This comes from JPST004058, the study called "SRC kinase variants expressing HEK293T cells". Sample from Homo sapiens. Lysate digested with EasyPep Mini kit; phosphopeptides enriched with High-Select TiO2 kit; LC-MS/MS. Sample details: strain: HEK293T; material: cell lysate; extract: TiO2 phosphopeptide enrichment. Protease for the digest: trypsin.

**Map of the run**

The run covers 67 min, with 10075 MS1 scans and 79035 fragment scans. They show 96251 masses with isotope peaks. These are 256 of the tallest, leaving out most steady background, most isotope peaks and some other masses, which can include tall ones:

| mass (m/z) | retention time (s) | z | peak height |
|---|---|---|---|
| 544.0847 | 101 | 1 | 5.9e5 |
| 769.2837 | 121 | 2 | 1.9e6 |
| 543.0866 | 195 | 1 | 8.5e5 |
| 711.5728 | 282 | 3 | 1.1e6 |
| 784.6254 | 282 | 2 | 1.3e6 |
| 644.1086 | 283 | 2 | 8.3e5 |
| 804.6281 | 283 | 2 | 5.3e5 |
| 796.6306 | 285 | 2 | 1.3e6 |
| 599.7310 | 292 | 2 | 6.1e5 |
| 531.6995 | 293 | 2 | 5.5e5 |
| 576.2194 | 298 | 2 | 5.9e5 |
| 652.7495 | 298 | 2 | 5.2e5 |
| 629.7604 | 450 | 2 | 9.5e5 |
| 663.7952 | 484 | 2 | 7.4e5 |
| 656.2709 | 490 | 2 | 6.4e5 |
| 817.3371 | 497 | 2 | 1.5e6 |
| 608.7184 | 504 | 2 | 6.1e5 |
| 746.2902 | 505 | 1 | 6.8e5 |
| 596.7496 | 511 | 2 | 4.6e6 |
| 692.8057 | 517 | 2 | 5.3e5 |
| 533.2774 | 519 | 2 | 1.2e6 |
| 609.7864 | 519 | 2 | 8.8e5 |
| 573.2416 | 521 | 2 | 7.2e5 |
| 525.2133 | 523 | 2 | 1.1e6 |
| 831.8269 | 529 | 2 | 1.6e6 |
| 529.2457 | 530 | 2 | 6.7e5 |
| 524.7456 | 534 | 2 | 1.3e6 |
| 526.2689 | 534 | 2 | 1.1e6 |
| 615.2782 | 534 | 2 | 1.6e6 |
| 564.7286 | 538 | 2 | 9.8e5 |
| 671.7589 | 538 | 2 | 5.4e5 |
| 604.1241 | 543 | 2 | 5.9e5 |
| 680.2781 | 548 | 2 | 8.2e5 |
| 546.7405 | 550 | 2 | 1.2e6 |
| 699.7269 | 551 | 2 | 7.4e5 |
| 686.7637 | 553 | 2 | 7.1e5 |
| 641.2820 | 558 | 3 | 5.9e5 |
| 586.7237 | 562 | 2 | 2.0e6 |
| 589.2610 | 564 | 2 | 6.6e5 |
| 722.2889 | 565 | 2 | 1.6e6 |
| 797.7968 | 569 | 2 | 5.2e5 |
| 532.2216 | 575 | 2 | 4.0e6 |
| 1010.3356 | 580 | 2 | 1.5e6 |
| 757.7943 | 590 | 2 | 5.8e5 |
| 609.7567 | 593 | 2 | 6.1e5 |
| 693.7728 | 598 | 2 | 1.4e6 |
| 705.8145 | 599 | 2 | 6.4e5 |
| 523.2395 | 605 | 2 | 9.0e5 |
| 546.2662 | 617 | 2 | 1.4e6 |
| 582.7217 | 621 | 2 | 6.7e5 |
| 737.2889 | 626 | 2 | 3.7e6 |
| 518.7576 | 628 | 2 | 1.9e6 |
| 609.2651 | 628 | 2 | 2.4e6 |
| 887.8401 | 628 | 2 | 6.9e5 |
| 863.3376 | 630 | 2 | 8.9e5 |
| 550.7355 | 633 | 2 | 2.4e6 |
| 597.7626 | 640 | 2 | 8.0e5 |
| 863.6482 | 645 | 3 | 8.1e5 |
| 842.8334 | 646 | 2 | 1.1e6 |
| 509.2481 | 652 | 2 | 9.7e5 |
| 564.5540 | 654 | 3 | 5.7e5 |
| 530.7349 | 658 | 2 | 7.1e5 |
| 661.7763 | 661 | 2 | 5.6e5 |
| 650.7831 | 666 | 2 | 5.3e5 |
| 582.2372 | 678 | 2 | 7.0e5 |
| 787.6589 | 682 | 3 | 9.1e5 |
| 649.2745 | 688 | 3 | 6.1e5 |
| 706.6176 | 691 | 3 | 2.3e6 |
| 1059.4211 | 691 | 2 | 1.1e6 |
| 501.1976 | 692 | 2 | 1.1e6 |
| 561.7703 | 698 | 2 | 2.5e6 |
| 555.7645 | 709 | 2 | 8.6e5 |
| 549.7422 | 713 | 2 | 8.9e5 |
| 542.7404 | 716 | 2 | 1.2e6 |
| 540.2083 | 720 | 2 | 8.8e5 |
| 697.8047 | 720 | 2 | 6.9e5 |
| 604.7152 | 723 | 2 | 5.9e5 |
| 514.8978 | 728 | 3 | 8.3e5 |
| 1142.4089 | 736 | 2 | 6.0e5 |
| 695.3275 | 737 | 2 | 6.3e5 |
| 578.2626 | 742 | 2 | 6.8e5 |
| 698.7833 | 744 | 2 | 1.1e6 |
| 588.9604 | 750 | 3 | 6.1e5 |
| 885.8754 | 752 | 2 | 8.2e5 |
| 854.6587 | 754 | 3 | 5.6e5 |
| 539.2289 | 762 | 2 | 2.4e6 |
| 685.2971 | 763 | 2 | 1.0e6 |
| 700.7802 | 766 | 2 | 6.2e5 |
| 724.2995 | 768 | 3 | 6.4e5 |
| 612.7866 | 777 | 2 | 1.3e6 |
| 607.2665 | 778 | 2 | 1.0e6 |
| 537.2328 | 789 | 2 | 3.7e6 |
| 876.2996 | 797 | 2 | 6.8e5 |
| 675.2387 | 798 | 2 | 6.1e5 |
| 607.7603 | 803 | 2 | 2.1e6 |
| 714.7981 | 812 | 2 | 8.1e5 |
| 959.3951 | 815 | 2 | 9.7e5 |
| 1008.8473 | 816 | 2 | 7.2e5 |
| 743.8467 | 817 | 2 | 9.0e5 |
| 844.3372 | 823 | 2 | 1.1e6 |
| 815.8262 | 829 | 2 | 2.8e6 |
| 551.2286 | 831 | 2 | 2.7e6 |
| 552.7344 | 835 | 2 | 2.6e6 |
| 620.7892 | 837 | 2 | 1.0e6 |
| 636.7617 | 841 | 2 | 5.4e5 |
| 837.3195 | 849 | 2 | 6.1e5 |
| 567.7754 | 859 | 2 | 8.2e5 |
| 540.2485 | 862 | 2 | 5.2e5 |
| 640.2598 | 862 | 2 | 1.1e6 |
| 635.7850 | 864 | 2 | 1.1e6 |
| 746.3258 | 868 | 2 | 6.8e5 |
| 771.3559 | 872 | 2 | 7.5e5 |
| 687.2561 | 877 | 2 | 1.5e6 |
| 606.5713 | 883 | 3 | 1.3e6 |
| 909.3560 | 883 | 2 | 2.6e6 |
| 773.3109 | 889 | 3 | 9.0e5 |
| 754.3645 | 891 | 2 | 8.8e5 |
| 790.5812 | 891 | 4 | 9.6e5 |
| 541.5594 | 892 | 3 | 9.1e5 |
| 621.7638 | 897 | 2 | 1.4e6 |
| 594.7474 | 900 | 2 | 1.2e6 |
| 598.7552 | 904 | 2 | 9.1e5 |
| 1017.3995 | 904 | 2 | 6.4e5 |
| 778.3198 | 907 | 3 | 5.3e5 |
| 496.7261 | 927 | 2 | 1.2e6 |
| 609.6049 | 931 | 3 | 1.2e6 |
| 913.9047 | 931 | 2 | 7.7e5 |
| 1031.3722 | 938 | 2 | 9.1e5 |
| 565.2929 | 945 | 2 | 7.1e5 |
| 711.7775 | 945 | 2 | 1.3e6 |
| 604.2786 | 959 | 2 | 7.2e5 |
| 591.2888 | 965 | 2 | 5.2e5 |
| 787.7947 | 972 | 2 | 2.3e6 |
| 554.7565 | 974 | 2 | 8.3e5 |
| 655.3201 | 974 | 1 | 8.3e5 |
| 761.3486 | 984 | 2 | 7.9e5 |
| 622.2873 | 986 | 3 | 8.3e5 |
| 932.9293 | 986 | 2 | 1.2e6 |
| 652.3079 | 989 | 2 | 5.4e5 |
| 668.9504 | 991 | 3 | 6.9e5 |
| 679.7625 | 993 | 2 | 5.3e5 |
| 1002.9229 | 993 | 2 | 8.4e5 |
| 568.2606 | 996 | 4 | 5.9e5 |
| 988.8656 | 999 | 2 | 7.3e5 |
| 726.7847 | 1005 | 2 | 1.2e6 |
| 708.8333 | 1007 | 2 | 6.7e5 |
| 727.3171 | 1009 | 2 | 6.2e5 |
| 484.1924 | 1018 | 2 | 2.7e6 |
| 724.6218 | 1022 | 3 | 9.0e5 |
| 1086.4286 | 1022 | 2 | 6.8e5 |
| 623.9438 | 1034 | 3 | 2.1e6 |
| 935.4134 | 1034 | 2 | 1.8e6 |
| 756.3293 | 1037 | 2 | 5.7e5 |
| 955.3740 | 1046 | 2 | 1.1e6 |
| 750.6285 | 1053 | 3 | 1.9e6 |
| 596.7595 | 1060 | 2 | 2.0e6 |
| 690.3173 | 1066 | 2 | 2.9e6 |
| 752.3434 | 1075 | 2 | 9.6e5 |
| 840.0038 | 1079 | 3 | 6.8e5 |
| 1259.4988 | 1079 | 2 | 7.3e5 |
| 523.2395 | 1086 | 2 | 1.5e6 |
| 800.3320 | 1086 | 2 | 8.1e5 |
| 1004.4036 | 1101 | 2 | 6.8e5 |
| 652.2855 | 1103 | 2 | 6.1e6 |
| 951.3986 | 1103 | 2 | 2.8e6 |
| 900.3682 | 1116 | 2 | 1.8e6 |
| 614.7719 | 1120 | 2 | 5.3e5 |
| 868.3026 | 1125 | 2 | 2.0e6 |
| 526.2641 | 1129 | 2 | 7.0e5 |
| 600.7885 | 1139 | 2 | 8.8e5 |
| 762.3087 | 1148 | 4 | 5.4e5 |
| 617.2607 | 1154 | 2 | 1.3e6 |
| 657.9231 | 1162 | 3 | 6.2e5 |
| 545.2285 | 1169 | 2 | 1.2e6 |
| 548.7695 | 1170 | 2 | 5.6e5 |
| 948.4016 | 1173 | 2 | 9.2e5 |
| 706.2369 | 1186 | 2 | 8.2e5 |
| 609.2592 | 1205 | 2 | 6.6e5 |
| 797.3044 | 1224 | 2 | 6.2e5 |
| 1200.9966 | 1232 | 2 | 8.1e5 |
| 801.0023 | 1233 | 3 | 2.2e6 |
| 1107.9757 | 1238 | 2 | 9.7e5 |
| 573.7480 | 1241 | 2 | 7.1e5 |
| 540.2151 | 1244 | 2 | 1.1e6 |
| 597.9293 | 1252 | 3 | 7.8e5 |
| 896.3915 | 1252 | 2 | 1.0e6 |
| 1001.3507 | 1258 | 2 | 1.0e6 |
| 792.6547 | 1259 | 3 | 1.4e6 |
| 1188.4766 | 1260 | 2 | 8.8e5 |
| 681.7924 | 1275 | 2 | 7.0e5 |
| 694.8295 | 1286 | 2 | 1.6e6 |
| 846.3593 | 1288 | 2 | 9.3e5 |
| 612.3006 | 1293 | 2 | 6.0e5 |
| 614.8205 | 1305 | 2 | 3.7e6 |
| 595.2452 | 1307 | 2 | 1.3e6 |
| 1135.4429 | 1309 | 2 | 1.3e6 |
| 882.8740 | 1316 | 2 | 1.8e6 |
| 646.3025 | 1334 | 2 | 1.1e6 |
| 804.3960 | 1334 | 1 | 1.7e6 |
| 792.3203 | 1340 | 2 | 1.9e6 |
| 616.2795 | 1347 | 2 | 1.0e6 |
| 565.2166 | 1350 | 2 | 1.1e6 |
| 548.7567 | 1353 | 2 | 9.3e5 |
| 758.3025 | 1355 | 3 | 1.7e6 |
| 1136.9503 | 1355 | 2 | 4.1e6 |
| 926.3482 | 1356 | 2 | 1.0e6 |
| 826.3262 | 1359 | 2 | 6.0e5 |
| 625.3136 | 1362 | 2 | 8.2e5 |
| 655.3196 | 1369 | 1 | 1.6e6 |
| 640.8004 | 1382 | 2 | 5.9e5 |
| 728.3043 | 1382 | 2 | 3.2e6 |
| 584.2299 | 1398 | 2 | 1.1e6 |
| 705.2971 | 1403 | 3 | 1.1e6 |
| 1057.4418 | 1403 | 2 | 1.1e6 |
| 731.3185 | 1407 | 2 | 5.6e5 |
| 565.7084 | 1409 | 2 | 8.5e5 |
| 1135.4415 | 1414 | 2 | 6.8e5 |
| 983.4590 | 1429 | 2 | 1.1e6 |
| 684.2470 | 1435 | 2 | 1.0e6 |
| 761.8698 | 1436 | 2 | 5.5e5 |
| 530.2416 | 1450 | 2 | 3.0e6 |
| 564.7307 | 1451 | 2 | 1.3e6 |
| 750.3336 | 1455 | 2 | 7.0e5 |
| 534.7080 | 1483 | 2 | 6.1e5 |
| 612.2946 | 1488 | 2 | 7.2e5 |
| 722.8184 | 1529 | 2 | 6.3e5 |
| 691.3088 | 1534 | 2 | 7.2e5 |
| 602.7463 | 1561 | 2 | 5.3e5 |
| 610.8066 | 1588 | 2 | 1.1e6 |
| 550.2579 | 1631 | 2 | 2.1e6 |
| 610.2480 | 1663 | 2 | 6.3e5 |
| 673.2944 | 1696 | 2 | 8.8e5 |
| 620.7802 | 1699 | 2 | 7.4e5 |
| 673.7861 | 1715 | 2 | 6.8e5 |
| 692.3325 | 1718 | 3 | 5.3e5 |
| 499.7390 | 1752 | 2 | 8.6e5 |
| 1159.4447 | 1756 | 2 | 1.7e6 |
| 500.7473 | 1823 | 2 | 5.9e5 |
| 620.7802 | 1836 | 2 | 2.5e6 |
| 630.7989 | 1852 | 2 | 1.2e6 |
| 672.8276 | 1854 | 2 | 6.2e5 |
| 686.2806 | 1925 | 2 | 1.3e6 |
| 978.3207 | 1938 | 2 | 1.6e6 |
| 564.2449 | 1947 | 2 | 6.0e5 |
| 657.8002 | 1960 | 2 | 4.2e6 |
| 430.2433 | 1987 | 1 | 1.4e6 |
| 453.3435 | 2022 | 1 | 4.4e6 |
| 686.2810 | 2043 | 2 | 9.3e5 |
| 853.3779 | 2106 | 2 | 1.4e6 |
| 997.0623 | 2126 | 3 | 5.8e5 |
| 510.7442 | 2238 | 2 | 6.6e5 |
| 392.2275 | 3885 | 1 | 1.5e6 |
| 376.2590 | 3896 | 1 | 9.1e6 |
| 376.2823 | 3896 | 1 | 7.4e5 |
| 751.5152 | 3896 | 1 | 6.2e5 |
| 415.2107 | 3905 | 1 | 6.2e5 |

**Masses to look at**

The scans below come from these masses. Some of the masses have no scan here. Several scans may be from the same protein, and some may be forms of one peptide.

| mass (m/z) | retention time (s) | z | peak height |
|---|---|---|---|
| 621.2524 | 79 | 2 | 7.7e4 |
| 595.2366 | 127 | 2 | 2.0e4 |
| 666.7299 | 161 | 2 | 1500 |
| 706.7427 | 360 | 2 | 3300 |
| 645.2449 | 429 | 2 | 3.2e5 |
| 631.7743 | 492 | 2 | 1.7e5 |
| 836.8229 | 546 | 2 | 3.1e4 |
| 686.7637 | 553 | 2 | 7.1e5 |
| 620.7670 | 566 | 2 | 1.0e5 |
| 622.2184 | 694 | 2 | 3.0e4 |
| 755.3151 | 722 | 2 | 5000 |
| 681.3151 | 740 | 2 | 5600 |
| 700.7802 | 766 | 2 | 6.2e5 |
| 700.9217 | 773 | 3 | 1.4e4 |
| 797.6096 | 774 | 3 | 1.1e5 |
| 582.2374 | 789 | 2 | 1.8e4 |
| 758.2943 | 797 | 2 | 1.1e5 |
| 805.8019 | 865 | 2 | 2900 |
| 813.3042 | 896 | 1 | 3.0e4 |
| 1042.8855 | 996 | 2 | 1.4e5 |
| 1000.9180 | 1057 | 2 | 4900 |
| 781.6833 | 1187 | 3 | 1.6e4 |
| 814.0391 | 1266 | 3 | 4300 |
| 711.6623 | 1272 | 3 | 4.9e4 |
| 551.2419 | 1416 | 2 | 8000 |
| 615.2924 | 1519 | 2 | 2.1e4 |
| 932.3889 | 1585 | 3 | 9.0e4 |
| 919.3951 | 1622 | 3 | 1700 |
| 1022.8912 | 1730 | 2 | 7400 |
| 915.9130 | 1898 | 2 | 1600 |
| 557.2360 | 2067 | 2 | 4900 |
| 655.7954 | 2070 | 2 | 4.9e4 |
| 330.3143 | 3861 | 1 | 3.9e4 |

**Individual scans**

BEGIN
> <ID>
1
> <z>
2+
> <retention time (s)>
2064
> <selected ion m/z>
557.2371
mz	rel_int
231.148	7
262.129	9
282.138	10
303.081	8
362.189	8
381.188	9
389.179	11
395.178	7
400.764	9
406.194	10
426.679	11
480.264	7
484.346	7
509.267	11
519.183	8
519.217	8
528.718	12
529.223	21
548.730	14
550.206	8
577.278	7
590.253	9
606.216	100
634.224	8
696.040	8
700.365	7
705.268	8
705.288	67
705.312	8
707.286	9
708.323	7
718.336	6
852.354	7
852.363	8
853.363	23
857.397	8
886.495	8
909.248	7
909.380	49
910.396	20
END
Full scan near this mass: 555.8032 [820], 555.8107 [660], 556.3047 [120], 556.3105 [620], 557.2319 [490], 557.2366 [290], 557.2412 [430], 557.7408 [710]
Candidate peptides:
- GFGFVSY(+79.97)EK (99%)
Protein: Polyadenylate-binding protein 4 (PABPC4, Q13310)
Ion assignments:
y3 519.18
y4 606.22
y5 705.29
y6 852.35
y6^2 426.68
y7 909.38
y8^2 528.72
b6-18 577.28
p-17^2 548.73

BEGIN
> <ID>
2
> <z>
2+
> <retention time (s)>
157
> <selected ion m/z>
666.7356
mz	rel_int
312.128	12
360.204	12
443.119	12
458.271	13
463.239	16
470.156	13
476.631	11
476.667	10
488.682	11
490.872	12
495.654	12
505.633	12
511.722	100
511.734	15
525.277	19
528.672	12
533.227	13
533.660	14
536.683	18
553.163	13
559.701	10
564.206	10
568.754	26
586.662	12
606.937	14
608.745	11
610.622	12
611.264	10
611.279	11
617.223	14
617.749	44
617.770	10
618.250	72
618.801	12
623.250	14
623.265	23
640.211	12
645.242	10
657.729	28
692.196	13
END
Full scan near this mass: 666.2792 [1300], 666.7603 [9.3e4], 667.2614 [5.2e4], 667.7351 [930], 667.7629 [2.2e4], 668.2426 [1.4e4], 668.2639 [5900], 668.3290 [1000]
Candidate peptides:
- SHSGSSS(+79.97)PS(+79.97)PSR (15%)
- SHSGSSS(+79.97)PSPS(+79.97)R (10%)
- S(+79.97)HSGSSSPSPS(+79.97)R (10%)
- S(+79.97)HSGSSSPS(+79.97)PSR (5%)
Localization is not certain.
Protein: Serine/arginine repetitive matrix protein 2 (SRRM2, Q9UQ35), if the peptide is right
Ion assignments for the first candidate:
y5 623.25
b3 312.13
y5-98 525.28
b7-18 692.20
p-98^2 617.75
p-18^2 657.73

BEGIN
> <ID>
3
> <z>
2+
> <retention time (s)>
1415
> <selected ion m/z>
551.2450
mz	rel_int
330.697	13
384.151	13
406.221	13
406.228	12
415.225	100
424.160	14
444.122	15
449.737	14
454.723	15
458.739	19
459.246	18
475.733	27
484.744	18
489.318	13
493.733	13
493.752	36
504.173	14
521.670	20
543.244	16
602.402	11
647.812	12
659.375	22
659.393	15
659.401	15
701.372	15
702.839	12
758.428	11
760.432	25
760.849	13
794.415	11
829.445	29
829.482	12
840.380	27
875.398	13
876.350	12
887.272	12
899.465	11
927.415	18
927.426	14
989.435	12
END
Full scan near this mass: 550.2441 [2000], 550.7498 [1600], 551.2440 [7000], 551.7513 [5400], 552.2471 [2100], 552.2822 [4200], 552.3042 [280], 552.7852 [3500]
Candidate peptides:
- SSS(+79.97)TGNLLDK (65%)
- SSST(+79.97)GNLLDK (25%)
Localization is not certain.
Protein: BAR/IMD domain-containing adapter protein 2 (BAIAP2, Q9UQB8)
Ion assignments for the first candidate:
y6 659.38
y7 760.43
y8 927.42
y8-98 829.45
y8-98^2 415.23
y9-98^2 458.74

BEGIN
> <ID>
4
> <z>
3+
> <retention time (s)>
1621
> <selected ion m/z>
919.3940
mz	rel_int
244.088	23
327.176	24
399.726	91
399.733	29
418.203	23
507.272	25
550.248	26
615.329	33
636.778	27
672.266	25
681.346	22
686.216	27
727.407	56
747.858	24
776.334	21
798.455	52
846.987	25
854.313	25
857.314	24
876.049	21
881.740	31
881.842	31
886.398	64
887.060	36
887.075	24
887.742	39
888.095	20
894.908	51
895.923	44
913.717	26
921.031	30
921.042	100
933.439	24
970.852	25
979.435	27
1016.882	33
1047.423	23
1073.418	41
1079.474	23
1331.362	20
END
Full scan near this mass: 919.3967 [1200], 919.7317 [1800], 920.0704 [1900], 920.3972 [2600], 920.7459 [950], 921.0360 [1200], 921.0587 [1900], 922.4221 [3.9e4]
Candidate peptides: no reliable match

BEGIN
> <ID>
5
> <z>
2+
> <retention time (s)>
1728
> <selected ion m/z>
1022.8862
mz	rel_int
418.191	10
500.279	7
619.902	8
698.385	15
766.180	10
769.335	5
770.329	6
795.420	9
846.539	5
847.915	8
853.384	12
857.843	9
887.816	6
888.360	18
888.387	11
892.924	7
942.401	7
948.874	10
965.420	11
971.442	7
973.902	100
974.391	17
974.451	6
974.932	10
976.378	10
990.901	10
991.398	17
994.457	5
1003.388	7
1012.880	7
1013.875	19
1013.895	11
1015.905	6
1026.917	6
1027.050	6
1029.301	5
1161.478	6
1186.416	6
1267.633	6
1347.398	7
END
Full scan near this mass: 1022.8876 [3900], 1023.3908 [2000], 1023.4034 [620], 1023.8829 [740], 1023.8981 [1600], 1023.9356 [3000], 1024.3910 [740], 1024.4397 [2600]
Candidate peptides:
- MS(+79.97)C(+57.02)FSRPSM(+15.99)S(+79.97)PTPLDR (20%)
- MSC(+57.02)FS(+79.97)RPSM(+15.99)S(+79.97)PTPLDR (15%)
- MSC(+57.02)FSRPS(+79.97)M(+15.99)S(+79.97)PTPLDR (10%)
- M(+15.99)S(+79.97)C(+57.02)FS(+79.97)RPSMSPTPLDR (5%)
Localization is not certain.
Protein: Serine/arginine repetitive matrix protein 2 (SRRM2, Q9UQ35), if the peptide is right
Ion assignments for the first candidate:
y4 500.28
y6 698.39
b10 1347.40
y15-17^2 948.87
p-98^2 973.90
p-18^2 1013.88

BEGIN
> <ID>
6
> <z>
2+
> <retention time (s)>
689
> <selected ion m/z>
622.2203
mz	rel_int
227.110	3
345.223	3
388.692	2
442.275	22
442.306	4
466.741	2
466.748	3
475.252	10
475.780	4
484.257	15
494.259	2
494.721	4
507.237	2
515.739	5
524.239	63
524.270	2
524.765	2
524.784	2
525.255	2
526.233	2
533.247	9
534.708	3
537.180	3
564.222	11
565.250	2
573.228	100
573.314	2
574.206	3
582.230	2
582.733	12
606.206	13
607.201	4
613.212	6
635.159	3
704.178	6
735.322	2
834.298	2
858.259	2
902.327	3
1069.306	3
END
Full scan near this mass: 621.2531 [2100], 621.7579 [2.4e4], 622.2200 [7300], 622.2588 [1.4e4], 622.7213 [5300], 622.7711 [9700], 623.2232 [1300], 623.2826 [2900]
Candidate peptides:
- SRS(+79.97)GS(+79.97)S(+79.97)PGLR (80%)
- S(+79.97)RSGS(+79.97)S(+79.97)PGLR (15%)
Localization is not certain.
Protein: Serine/arginine repetitive matrix protein 2 (SRRM2, Q9UQ35)
Ion assignments for the first candidate:
y3 345.22
y4 442.28
b5 635.16
b9 1069.31
y7-98 735.32
y8-98 902.33
b2-17 227.11
b5-98 537.18
b6-98 704.18
b8-98 858.26
p-98^2 573.23
p-18^2 613.21

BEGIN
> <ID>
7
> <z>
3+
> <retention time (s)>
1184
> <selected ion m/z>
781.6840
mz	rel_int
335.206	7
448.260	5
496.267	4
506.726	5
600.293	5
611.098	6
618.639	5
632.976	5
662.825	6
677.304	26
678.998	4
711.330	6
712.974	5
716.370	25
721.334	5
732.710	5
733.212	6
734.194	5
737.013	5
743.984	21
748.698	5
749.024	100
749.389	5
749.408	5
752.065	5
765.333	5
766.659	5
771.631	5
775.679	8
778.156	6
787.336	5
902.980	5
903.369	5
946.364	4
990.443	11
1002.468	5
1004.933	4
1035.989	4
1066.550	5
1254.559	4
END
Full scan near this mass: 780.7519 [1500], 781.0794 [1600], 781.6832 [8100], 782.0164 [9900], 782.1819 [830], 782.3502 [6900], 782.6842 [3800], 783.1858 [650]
Candidate peptides:
- LPQSSSSESSPPS(+79.97)PQPTKVS(+79.97)R (35%)
- LPQSSSSESSPPS(+79.97)PQPT(+79.97)KVSR (20%)
Localization is not certain.
Protein: Serine/arginine repetitive matrix protein 2 (SRRM2, Q9UQ35), if the peptide is right
Ion assignments for the first candidate:
y11^2 677.30
y20^3 743.98
b6 600.29
b10 990.44
y6-98^2 335.21
b20-98^2 1035.99
p-98^3 749.02
p-18^3 775.68

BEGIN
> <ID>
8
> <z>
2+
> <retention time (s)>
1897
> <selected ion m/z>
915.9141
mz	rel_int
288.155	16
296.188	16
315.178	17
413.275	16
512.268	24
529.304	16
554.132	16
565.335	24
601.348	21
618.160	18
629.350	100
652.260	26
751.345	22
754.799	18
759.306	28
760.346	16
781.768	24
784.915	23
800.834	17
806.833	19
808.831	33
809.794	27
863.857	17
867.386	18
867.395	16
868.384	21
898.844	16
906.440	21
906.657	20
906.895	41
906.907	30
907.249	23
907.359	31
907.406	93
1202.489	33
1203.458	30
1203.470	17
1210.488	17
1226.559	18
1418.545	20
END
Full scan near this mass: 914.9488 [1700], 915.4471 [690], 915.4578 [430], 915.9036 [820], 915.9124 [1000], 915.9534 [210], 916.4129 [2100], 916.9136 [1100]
Candidate peptides:
- LTVVDTPGY(+79.97)GDAINC(+57.02)R (85%)
- LTVVDT(+79.97)PGYGDAINC(+57.02)R (5%)
Localization is not certain.
Protein: Septin-2 (SEPTIN2, Q15019)
Ion assignments for the first candidate:
y11^2 652.26
y12 1418.55
y13^2 759.31
y14^2 808.83
b4 413.28
b6 629.35
p-18^2 906.91
p-17^2 907.41

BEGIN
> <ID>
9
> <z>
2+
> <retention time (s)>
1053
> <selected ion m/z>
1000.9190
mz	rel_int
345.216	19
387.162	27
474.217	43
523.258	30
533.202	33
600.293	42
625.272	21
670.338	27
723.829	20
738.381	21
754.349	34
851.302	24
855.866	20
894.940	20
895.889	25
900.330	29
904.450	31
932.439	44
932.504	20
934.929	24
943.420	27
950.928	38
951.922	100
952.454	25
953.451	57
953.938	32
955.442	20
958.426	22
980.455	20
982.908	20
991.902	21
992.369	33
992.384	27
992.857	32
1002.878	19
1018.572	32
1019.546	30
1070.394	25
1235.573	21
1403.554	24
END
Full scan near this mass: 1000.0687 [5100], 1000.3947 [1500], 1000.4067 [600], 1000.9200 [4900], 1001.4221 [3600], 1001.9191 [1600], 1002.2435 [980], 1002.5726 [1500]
Candidate peptides:
- LPQSSSSESS(+79.97)PPS(+79.97)PQPTK (10%)
- LPQSSSSES(+79.97)SPPS(+79.97)PQPTK (5%)
- LPQSSSS(+79.97)ESSPPS(+79.97)PQPTK (5%)
- LPQS(+79.97)SSSESSPPS(+79.97)PQPTK (5%)
Localization is not certain.
Protein: Serine/arginine repetitive matrix protein 2 (SRRM2, Q9UQ35), if the peptide is right
Ion assignments for the first candidate:
y3 345.22
b6 600.29
b10 1070.39
p-98^2 951.92
p-18^2 991.90
p-17^2 992.38

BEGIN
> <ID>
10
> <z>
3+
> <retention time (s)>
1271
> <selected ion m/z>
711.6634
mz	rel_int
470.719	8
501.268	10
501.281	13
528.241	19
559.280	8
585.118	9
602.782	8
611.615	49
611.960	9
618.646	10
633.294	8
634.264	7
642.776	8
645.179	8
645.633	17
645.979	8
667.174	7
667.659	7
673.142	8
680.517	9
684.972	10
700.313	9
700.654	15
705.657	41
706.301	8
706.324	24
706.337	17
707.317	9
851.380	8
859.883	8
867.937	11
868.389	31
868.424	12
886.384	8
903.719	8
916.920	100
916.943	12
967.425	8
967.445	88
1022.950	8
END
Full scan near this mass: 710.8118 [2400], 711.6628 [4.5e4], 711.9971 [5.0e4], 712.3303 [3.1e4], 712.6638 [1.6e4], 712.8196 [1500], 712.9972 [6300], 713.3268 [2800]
Candidate peptides:
- AQTPPGPSLSGSKS(+79.97)PC(+57.02)PQEK (60%)
- AQTPPGPSLS(+79.97)GSKSPC(+57.02)PQEK (10%)
- AQTPPGPSLSGS(+79.97)KSPC(+57.02)PQEK (10%)
- AQTPPGPS(+79.97)LSGSKSPC(+57.02)PQEK (5%)
Localization is not certain.
Protein: Serine/arginine repetitive matrix protein 2 (SRRM2, Q9UQ35)
Ion assignments for the first candidate:
y4 501.27
y11^2 642.78
y16^2 868.39
y17^2 916.92
y17^3 611.62
y18^2 967.45
y11-17^2 634.26
y16-17^2 859.88
y17-98^2 867.94
p-18^3 705.66

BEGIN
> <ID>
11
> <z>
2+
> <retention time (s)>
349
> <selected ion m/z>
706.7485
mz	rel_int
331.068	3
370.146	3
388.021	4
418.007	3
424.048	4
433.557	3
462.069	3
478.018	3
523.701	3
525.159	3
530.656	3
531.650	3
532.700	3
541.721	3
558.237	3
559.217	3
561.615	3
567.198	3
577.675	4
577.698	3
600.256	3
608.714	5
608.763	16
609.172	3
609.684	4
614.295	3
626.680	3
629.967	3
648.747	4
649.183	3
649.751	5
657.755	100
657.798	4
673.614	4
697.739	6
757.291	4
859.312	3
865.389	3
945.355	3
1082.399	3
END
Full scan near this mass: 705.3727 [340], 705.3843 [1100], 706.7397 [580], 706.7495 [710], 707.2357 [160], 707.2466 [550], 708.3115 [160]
Candidate peptides:
- YS(+79.97)HSGSSS(+79.97)PDTK (20%)
- YS(+79.97)HSGSSSPDT(+79.97)K (15%)
- YS(+79.97)HSGSS(+79.97)SPDTK (5%)
- YS(+79.97)HS(+79.97)GSSSPDTK (5%)
Localization is not certain.
Protein: Serine/arginine repetitive matrix protein 2 (SRRM2, Q9UQ35), if the peptide is right
Ion assignments for the first candidate:
y9 945.36
y10 1082.40
y10^2 541.72
b2 331.07
y10-18^2 532.70
b3-98 370.15
p-98^2 657.76
p-18^2 697.74

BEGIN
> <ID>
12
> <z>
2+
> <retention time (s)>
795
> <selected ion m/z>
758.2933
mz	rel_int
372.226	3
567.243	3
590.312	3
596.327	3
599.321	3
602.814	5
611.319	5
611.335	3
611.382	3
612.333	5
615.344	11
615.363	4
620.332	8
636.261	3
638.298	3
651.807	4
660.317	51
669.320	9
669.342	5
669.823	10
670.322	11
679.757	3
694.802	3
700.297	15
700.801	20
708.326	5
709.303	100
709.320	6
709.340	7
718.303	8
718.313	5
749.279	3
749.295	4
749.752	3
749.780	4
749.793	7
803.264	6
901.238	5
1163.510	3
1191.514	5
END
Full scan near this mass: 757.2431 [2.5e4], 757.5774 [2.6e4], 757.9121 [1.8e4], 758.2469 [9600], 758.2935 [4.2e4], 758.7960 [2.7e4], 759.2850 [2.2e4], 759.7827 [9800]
Candidate peptides:
- RS(+79.97)SRS(+79.97)S(+79.97)PELTR (30%)
- RSS(+79.97)RS(+79.97)S(+79.97)PELTR (30%)
- RS(+79.97)S(+79.97)RSS(+79.97)PELTR (10%)
Localization is not certain.
Protein: Serine/arginine repetitive matrix protein 2 (SRRM2, Q9UQ35), if the peptide is right
Ion assignments for the first candidate:
y5 615.34
b4 567.24
b6 901.24
y3-17 372.23
b5-98 636.26
b6-98 803.26
p-98^2 709.30
p-18^2 749.28
p-17^2 749.78

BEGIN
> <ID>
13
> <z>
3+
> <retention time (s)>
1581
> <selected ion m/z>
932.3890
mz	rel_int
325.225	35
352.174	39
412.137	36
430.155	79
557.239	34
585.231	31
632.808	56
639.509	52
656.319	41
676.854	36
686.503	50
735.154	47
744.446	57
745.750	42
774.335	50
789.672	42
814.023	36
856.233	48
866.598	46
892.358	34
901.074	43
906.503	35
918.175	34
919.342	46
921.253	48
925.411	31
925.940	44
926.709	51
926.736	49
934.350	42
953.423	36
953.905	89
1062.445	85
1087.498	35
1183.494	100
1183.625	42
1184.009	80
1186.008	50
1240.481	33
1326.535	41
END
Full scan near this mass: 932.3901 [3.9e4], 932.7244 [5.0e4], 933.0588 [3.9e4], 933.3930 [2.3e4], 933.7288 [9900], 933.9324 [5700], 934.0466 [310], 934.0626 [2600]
Candidate peptides:
- GEGDAPFSEPGTTSTQRPS(+79.97)S(+79.97)PETATK (10%)
- GEGDAPFS(+79.97)EPGTTSTQRPSS(+79.97)PETATK (10%)
- GEGDAPFSEPGTTS(+79.97)TQRPSS(+79.97)PETATK (5%)
Localization is not certain.
Protein: Serine/arginine repetitive matrix protein 2 (SRRM2, Q9UQ35), if the peptide is right
Ion assignments for the first candidate:
y21^2 1183.49
b5 430.16
p-17^3 926.71

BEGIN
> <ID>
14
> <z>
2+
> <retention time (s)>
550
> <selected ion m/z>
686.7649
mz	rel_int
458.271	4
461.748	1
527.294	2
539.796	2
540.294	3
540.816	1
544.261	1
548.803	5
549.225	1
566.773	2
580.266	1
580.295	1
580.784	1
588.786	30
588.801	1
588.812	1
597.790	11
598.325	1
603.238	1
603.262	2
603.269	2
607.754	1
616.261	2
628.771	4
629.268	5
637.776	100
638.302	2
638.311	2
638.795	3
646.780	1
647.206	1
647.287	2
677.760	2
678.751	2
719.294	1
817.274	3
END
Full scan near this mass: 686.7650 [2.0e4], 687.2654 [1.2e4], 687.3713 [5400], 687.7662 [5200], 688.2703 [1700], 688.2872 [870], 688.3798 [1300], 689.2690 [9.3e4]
Candidate peptides:
- S(+79.97)RS(+79.97)RTS(+79.97)PVSR (40%)
Protein: Serine/arginine repetitive matrix protein 2 (SRRM2, Q9UQ35), if the peptide is right
Ion assignments:
y4 458.27
y9^2 603.26
b4 647.21
y5-98 527.29
b4-98 549.23
b6-98 817.27
p-98^2 637.78
p-18^2 677.76

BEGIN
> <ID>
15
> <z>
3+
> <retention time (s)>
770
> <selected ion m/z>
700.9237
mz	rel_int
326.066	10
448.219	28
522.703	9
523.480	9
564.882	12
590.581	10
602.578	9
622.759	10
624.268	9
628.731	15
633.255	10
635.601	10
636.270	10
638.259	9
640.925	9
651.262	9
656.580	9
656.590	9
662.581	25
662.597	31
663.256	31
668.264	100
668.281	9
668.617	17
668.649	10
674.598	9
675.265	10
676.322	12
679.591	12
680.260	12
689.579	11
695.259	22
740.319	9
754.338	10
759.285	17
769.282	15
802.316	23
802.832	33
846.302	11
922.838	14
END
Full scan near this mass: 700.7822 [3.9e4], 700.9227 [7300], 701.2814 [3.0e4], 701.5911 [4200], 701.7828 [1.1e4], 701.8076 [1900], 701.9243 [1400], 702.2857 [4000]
Candidate peptides:
- DGSGT(+79.97)PSRHS(+79.97)LSGSS(+79.97)PGM(+15.99)K (25%)
- DGS(+79.97)GTPSRHS(+79.97)LSGSS(+79.97)PGM(+15.99)K (20%)
- DGSGT(+79.97)PS(+79.97)RHSLSGSS(+79.97)PGM(+15.99)K (15%)
- DGS(+79.97)GTPS(+79.97)RHSLSGSS(+79.97)PGM(+15.99)K (10%)
Localization is not certain.
Protein: Serine/arginine repetitive matrix protein 2 (SRRM2, Q9UQ35), if the peptide is right
Ion assignments for the first candidate:
y4 448.22
y7 759.29
y8 846.30
y14^2 802.32
y18^3 662.58
y6-64 638.26
b8-98 740.32
b10-98^2 522.70
b12-98^2 622.76
b13-98^2 651.26
p-98^3 668.26
p-64^3 679.59
p-17^3 695.26

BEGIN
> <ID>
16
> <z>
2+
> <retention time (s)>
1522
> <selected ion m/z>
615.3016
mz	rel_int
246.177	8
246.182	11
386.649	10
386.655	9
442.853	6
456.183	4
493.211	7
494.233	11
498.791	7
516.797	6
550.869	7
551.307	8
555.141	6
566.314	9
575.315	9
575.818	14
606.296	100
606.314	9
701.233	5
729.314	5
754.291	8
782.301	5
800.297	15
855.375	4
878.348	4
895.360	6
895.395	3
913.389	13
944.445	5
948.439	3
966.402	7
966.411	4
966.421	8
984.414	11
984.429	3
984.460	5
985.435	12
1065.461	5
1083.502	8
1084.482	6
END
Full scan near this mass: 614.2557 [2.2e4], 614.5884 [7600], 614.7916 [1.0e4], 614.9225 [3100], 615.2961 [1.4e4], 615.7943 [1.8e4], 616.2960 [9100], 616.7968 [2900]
Candidate peptides:
- ERGDY(+79.97)VLAVK (99%)
Protein: Filamin-B (FLNB, O75369)
Ion assignments:
y2 246.18
y8 944.45
b5 701.23
b6 800.30
b7 913.39
b8 984.41
b9 1083.50
b6-18 782.30
b7-18 895.36
b8-18 966.41
b9-18 1065.46
p-98^2 566.31
p-18^2 606.30

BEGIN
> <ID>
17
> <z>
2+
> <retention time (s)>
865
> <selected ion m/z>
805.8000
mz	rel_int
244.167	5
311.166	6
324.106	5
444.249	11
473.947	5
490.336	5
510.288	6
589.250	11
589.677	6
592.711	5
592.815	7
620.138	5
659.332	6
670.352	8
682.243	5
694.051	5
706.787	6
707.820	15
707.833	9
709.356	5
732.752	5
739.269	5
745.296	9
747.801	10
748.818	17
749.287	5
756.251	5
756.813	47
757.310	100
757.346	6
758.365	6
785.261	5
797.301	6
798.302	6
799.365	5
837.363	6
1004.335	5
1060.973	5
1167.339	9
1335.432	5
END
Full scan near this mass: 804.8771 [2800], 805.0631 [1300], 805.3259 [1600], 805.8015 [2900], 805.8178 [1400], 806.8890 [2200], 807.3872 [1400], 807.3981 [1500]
Candidate peptides:
- RS(+79.97)PS(+79.97)VS(+79.97)SPEPAEK (35%)
- RS(+79.97)PS(+79.97)VSS(+79.97)PEPAEK (35%)
- RS(+79.97)PSVS(+79.97)S(+79.97)PEPAEK (25%)
Localization is not certain.
Protein: Serine/arginine repetitive matrix protein 2 (SRRM2, Q9UQ35)
Ion assignments for the first candidate:
y4 444.25
y6 670.35
b2 324.11
b9 1167.34
b11 1335.43
b12^2 732.75
b5-98 589.25
b6-98 756.25
p-98^2 756.81
p-17^2 797.30

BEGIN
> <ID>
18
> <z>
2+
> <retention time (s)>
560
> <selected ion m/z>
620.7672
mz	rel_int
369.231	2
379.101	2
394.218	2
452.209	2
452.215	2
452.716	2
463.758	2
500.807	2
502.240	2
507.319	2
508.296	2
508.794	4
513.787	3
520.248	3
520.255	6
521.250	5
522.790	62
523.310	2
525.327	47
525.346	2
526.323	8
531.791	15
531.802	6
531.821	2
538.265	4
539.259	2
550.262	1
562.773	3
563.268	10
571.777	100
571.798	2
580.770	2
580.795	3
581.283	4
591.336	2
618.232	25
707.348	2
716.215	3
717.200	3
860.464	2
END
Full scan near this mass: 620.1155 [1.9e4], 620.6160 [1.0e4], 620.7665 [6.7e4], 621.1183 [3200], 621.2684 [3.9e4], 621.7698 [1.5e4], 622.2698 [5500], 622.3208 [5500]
Candidate peptides:
- (-17.03)-QKS(+79.97)QT(+79.97)PPRR (90%)
Protein: Serine/arginine repetitive matrix protein 2 (SRRM2, Q9UQ35)
Ion assignments:
y4 525.33
b5 716.22
y4-17 508.30
y7-98^2 452.22
b5-98 618.23
p-98^2 571.78

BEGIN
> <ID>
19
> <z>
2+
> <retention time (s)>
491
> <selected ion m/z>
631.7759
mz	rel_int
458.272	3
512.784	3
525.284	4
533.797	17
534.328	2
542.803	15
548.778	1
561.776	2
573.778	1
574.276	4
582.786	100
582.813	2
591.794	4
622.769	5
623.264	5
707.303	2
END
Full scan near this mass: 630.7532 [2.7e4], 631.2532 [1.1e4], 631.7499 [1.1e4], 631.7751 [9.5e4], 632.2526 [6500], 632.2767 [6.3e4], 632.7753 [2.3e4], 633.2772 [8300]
Candidate peptides:
- S(+79.97)RSRAS(+79.97)PVSR (30%)
- SRS(+79.97)RAS(+79.97)PVSR (20%)
- S(+79.97)RS(+79.97)RASPVSR (5%)
Localization is not certain.
Protein: Serine/arginine repetitive matrix protein 2 (SRRM2, Q9UQ35), if the peptide is right
Ion assignments for the first candidate:
y4 458.27
b6-98 707.30
p-98^2 582.79
p-18^2 622.77
p-17^2 623.26

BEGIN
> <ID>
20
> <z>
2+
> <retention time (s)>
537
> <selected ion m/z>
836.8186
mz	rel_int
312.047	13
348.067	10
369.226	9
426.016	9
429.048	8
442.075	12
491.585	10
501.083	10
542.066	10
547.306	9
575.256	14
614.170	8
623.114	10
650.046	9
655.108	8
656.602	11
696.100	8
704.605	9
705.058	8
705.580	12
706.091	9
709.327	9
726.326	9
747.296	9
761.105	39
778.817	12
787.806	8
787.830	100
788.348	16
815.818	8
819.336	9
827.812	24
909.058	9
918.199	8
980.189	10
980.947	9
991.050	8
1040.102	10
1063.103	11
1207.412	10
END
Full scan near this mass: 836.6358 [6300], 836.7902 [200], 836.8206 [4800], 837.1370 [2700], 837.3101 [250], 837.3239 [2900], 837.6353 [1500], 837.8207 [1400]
Candidate peptides:
- TPS(+79.97)RHSC(+57.02)SGSS(+79.97)PPR (10%)
- T(+79.97)PSRHSC(+57.02)SGSS(+79.97)PPR (10%)
- TPSRHS(+79.97)C(+57.02)SGSS(+79.97)PPR (10%)
- TPSRHSC(+57.02)S(+79.97)GSS(+79.97)PPR (5%)
Localization is not certain.
Protein: Serine/arginine repetitive matrix protein 2 (SRRM2, Q9UQ35), if the peptide is right
Ion assignments for the first candidate:
y3 369.23
p-98^2 787.83
p-18^2 827.81

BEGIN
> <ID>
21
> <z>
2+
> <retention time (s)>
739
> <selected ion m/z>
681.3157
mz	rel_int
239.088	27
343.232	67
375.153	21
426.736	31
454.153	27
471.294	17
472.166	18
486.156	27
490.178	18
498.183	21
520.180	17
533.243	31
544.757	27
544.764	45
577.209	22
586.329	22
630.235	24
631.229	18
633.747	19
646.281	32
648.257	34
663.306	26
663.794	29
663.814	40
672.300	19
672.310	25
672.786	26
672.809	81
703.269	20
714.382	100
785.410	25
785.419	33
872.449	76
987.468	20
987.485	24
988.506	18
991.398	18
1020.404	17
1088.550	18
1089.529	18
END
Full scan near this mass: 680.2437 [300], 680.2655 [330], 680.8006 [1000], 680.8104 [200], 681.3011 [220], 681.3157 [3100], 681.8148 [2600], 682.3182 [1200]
Candidate peptides:
- GSETDSAQDQPVK (99%)
Protein: Glycylpeptide N-tetradecanoyltransferase 1 (NMT1, P30419)
Ion assignments:
y3 343.23
y4 471.29
y5 586.33
y6 714.38
y7 785.42
y8 872.45
y9 987.47
y10^2 544.76
b4 375.15
b5 490.18
b6 577.21
b7 648.26
b5-18 472.17
b7-18 630.24
p-18^2 672.31
p-17^2 672.81

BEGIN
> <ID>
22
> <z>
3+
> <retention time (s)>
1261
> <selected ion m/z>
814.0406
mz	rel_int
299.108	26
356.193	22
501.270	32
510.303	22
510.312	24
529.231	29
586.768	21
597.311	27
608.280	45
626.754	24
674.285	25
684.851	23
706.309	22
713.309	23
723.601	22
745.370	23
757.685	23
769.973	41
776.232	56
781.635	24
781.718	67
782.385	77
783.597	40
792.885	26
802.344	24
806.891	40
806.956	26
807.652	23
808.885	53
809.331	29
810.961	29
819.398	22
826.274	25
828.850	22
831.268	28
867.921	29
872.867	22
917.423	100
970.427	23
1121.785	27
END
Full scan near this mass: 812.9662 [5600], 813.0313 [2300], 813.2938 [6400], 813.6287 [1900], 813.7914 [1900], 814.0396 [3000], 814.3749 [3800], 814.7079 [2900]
Candidate peptides:
- VKAQT(+79.97)PPGPSLSGSKS(+79.97)PC(+57.02)PQEK (45%)
- VKAQT(+79.97)PPGPSLSGS(+79.97)KSPC(+57.02)PQEK (5%)
- VKAQT(+79.97)PPGPSLS(+79.97)GSKSPC(+57.02)PQEK (5%)
Localization is not certain.
Protein: Serine/arginine repetitive matrix protein 2 (SRRM2, Q9UQ35), if the peptide is right
Ion assignments for the first candidate:
y4 501.27
b5 608.28
b18^2 970.43
y16-98^2 819.40
y17-98^2 867.92
b5-98 510.30
b16-98^2 792.89

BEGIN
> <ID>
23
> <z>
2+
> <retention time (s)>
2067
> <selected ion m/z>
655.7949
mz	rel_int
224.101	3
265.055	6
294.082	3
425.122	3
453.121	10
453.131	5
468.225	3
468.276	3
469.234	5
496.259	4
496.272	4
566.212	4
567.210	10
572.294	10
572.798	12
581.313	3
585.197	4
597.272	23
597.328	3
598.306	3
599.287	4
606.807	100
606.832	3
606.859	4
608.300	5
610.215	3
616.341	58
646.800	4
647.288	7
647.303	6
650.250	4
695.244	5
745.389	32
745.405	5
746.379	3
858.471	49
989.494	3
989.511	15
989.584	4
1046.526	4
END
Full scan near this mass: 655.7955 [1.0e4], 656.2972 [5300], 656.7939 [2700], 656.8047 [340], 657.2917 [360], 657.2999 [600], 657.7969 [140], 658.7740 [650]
Candidate peptides:
- S(+79.97)PGMLEPLGSSR (99%)
Protein: Serine/arginine repetitive matrix protein 2 (SRRM2, Q9UQ35)
Ion assignments:
y6 616.34
y7 745.39
y8 858.47
y9 989.51
y10 1046.53
y11^2 572.29
b2 265.06
b4 453.12
b5 566.21
b6 695.24
b3-98 224.10
b5-98 468.23
b6-98 597.27
a3 294.08
a4 425.12
p-98^2 606.81
p-18^2 646.80
p-17^2 647.29
y11^2 M+1 572.80
p-18^2 M+1 647.30

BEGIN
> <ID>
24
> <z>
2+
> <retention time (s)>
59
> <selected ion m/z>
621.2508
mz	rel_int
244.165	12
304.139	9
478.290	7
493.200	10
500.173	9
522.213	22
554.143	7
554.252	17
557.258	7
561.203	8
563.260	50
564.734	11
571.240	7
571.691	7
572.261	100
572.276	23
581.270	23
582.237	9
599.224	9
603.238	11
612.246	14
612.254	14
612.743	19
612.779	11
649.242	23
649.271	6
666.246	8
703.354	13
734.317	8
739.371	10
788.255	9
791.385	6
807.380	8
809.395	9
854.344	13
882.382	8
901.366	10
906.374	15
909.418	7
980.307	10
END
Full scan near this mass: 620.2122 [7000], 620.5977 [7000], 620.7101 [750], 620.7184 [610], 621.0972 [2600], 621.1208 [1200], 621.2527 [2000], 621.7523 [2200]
Candidate peptides:
- (-17.03)-QSHS(+79.97)SSSPHPK (85%)
- (-17.03)-QSHSSSS(+79.97)PHPK (10%)
Localization is not certain.
Protein: Serine/arginine repetitive matrix protein 2 (SRRM2, Q9UQ35)
Ion assignments for the first candidate:
y2 244.17
y7 739.37
y8 906.37
y9^2 522.21
b7-98 666.25
b9-18 980.31
p-98^2 572.26
p-18^2 612.25
p-17^2 612.74

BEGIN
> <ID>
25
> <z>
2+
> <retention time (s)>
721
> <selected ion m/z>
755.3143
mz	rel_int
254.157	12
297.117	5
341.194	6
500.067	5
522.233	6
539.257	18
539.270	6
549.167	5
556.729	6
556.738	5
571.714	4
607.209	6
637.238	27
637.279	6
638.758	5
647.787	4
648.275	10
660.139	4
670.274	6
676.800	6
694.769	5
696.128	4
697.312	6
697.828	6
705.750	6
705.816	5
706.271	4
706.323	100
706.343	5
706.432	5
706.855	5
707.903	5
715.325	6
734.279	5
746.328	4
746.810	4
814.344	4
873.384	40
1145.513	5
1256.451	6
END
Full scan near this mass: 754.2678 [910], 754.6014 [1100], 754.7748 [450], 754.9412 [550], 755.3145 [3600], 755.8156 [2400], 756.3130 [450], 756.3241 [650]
Candidate peptides:
- RPST(+79.97)DPQPC(+57.02)SER (55%)
- RPS(+79.97)TDPQPC(+57.02)SER (35%)
Localization is not certain.
Protein: Protein naked cuticle homolog 2 (NKD2, Q969F2)
Ion assignments for the first candidate:
y5 648.28
y7 873.38
y10 1256.45
b2 254.16
b3 341.19
b5 637.24
b6 734.28
b5-98 539.26
p-98^2 706.32
p-17^2 746.81

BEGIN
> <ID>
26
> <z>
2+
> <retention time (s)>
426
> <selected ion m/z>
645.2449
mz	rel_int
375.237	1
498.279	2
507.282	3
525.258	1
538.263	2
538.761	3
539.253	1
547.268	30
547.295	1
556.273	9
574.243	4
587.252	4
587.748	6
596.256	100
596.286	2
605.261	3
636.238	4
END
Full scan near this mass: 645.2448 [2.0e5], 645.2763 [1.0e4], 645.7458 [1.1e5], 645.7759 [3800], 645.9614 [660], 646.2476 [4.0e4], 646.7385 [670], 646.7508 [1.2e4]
Candidate peptides: no confident match

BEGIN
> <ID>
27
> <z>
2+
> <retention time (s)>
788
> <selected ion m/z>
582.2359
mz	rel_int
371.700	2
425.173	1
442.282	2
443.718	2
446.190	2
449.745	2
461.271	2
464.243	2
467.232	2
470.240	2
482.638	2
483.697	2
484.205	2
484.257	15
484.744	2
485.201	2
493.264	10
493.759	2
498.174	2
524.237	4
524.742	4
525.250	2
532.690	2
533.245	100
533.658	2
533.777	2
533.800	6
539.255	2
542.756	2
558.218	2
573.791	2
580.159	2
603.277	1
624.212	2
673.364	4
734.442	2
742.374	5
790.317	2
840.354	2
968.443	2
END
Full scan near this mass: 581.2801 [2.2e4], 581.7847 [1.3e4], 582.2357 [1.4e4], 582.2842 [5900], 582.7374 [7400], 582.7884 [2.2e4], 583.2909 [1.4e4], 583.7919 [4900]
Candidate peptides:
- S(+79.97)RS(+79.97)GSSPGLR (55%)
- S(+79.97)RSGSS(+79.97)PGLR (35%)
- S(+79.97)RSGS(+79.97)SPGLR (10%)
Localization is not certain.
Protein: Serine/arginine repetitive matrix protein 2 (SRRM2, Q9UQ35)
Ion assignments for the first candidate:
y4 442.28
y7 673.36
y8 840.35
y8-98 742.37
y8-98^2 371.70
y9-98^2 449.75
b6-98 624.21
b9-98^2 446.19
p-98^2 533.25

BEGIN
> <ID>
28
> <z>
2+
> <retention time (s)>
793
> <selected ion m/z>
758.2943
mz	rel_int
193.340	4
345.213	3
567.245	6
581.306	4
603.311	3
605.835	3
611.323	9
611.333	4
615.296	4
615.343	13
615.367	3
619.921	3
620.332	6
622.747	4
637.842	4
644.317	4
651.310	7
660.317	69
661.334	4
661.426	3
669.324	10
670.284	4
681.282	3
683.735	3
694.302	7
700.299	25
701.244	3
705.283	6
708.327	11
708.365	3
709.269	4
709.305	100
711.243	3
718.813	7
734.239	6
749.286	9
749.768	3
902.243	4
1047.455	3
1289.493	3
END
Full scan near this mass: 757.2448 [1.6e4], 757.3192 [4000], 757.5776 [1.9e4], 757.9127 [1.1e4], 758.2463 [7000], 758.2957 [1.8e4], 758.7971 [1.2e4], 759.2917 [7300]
Candidate peptides:
- RS(+79.97)SRS(+79.97)S(+79.97)PELTR (10%)
- RSS(+79.97)RS(+79.97)S(+79.97)PELTR (10%)
- RS(+79.97)S(+79.97)RSS(+79.97)PELTR (10%)
Localization is not certain.
Protein: Serine/arginine repetitive matrix protein 2 (SRRM2, Q9UQ35), if the peptide is right
Ion assignments for the first candidate:
y5 615.34
b4 567.25
b5 734.24
p-98^2 709.31
p-18^2 749.29
p-17^2 749.77

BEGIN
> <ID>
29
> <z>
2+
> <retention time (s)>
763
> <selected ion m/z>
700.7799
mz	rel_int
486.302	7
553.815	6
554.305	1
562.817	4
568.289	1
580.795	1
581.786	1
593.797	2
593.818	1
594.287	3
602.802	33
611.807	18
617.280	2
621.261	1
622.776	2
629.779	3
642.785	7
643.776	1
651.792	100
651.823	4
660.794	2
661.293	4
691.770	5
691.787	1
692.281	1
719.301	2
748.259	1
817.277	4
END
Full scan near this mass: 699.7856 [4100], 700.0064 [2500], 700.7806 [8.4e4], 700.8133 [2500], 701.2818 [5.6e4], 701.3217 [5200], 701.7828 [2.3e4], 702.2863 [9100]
Candidate peptides:
- S(+79.97)RS(+79.97)RTS(+79.97)PITR (40%)
- S(+79.97)RSRT(+79.97)S(+79.97)PITR (10%)
Localization is not certain.
Protein: Serine/arginine repetitive matrix protein 2 (SRRM2, Q9UQ35), if the peptide is right
Ion assignments for the first candidate:
y4 486.30
y9^2 617.28
b5 748.26
y9-98^2 568.29
b6-98 817.28
p-98^2 651.79
p-18^2 691.77

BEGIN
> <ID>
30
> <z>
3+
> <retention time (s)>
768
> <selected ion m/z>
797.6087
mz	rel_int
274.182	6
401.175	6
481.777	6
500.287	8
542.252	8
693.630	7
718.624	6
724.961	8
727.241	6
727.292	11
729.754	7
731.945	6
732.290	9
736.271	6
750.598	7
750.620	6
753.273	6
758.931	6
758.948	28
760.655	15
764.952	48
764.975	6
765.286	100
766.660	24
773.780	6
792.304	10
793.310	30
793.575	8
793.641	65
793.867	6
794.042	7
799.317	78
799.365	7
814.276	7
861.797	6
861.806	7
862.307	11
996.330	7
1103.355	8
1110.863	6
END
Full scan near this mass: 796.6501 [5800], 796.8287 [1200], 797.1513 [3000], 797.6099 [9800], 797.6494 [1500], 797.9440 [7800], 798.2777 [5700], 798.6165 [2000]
Candidate peptides:
- GQSQTS(+79.97)PDHRS(+79.97)DTS(+79.97)S(+79.97)PEVR (15%)
- GQSQTS(+79.97)PDHRSDT(+79.97)S(+79.97)S(+79.97)PEVR (5%)
- GQSQTS(+79.97)PDHRS(+79.97)DT(+79.97)SS(+79.97)PEVR (5%)
Localization is not certain.
Protein: Serine/arginine repetitive matrix protein 2 (SRRM2, Q9UQ35), if the peptide is right
Ion assignments for the first candidate:
y4 500.29
y13^2 861.80
y17^2 1103.36
b4 401.18
p-98^3 764.95
p-98^3 M+1 765.29

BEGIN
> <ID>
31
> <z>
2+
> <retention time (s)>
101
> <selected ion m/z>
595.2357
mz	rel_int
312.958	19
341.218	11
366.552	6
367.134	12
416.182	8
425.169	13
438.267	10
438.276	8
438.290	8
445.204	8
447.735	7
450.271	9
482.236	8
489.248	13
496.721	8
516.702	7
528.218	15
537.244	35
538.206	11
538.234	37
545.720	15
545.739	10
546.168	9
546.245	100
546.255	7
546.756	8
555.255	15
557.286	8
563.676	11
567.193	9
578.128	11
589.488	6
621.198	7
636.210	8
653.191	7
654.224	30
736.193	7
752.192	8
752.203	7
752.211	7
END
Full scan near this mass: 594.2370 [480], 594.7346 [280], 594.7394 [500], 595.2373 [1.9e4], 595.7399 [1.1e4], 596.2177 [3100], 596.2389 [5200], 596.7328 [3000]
Candidate peptides:
- S(+79.97)RSSSS(+79.97)PPPK (10%)
- S(+79.97)RSS(+79.97)SSPPPK (5%)
- S(+79.97)RS(+79.97)SSSPPPK (5%)
- SRS(+79.97)SSS(+79.97)PPPK (5%)
Localization is not certain.
Protein: Serine/arginine repetitive matrix protein 2 (SRRM2, Q9UQ35), if the peptide is right
Ion assignments for the first candidate:
y3 341.22
y4 438.27
b6 752.20
y8-17^2 425.17
b5-18 567.19
b6-98 654.22
p-98^2 546.25

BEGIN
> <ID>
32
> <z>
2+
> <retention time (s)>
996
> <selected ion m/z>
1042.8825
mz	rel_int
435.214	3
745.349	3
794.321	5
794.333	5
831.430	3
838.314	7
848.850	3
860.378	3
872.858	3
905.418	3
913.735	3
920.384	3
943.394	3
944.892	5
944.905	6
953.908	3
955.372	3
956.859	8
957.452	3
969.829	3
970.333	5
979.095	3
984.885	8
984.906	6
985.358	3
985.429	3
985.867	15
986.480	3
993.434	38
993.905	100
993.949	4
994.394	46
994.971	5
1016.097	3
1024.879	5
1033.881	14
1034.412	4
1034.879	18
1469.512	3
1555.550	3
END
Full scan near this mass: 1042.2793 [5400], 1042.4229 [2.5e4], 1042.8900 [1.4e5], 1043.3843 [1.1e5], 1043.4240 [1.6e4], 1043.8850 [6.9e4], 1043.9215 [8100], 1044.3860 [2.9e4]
Candidate peptides:
- DGSGT(+79.97)PSRHS(+79.97)LSGSS(+79.97)PGMK (20%)
- DGS(+79.97)GTPSRHS(+79.97)LSGSS(+79.97)PGMK (20%)
- DGSGT(+79.97)PSRHS(+79.97)LSGS(+79.97)SPGMK (5%)
- DGS(+79.97)GTPSRHS(+79.97)LSGS(+79.97)SPGMK (5%)
Localization is not certain.
Protein: Serine/arginine repetitive matrix protein 2 (SRRM2, Q9UQ35), if the peptide is right
Ion assignments for the first candidate:
y9 943.39
y14^2 794.32
y17^2 956.86
y18^2 985.36
b8 838.31
b18^2 969.83
b14-17 1469.51
b15-98 1555.55
p-98^2 993.91
p-18^2 1033.88
b18^2 M+1 970.33

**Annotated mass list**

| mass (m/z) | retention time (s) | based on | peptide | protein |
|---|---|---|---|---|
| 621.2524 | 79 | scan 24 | (-17.03)-QSHS(+79.97)SSSPHPK (site uncertain) | SRRM2 |
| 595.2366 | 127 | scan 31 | S(+79.97)RSSSS(+79.97)PPPK (only a guess) | SRRM2, if the peptide is right |
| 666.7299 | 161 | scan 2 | SHSGSSS(+79.97)PS(+79.97)PSR (only a guess) | SRRM2, if the peptide is right |
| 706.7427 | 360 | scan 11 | YS(+79.97)HSGSSS(+79.97)PDTK (only a guess) | SRRM2, if the peptide is right |
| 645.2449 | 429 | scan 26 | unlabelled | - |
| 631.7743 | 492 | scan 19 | S(+79.97)RSRAS(+79.97)PVSR (only a guess) | SRRM2, if the peptide is right |
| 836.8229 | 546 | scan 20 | TPS(+79.97)RHSC(+57.02)SGSS(+79.97)PPR (only a guess) | SRRM2, if the peptide is right |
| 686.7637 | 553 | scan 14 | S(+79.97)RS(+79.97)RTS(+79.97)PVSR (only a guess) | SRRM2, if the peptide is right |
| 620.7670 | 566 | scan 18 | (-17.03)-QKS(+79.97)QT(+79.97)PPRR | SRRM2 |
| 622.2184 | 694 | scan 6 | SRS(+79.97)GS(+79.97)S(+79.97)PGLR (site uncertain) | SRRM2 |
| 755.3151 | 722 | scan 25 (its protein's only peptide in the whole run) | RPST(+79.97)DPQPC(+57.02)SER (site uncertain) | NKD2 (rests on one peptide) |
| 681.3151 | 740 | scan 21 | GSETDSAQDQPVK | NMT1 |
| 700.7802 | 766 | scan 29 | S(+79.97)RS(+79.97)RTS(+79.97)PITR (only a guess) | SRRM2, if the peptide is right |
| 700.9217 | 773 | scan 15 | DGSGT(+79.97)PSRHS(+79.97)LSGSS(+79.97)PGM(+15.99)K (only a guess) | SRRM2, if the peptide is right |
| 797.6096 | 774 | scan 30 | GQSQTS(+79.97)PDHRS(+79.97)DTS(+79.97)S(+79.97)PEVR (only a guess) | SRRM2, if the peptide is right |
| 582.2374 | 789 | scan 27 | S(+79.97)RS(+79.97)GSSPGLR (site uncertain) | SRRM2 |
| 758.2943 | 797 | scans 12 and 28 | RS(+79.97)SRS(+79.97)S(+79.97)PELTR (only a guess) | SRRM2, if the peptide is right |
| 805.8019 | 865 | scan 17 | RS(+79.97)PS(+79.97)VS(+79.97)SPEPAEK (site uncertain) | SRRM2 |
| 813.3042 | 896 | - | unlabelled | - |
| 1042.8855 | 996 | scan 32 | DGSGT(+79.97)PSRHS(+79.97)LSGSS(+79.97)PGMK (only a guess) | SRRM2, if the peptide is right |
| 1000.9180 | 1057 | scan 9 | LPQSSSSESS(+79.97)PPS(+79.97)PQPTK (only a guess) | SRRM2, if the peptide is right |
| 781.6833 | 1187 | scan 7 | LPQSSSSESSPPS(+79.97)PQPTKVS(+79.97)R (only a guess) | SRRM2, if the peptide is right |
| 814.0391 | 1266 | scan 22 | VKAQT(+79.97)PPGPSLSGSKS(+79.97)PC(+57.02)PQEK (only a guess) | SRRM2, if the peptide is right |
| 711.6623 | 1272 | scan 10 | AQTPPGPSLSGSKS(+79.97)PC(+57.02)PQEK (site uncertain) | SRRM2 |
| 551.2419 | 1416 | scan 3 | SSS(+79.97)TGNLLDK (site uncertain) | BAIAP2 |
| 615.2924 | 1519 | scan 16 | ERGDY(+79.97)VLAVK | FLNB |
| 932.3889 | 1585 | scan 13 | GEGDAPFSEPGTTSTQRPS(+79.97)S(+79.97)PETATK (only a guess) | SRRM2, if the peptide is right |
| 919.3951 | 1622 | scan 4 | unlabelled | - |
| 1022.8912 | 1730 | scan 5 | MS(+79.97)C(+57.02)FSRPSM(+15.99)S(+79.97)PTPLDR (only a guess) | SRRM2, if the peptide is right |
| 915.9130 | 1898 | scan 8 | LTVVDTPGY(+79.97)GDAINC(+57.02)R (site uncertain) | SEPTIN2 |
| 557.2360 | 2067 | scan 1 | GFGFVSY(+79.97)EK | PABPC4 |
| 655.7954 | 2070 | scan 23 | S(+79.97)PGMLEPLGSSR | SRRM2 |
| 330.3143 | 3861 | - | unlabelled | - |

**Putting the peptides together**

- Scans 6, 10, 17, 18, 23, 24 and 27: 6 peptides of Serine/arginine repetitive matrix protein 2 (SRRM2, Q9UQ35). These scans cover residues 788-796, 833-843, 1001-1020, 1439-1448, 1726-1738 and 2132-2143 of its 2752 residues. Scans 2, 5, 7, 9, 11, 12, 13, 14, 15, 19, 20, 22, 28, 29, 30, 31 and 32 may belong here too.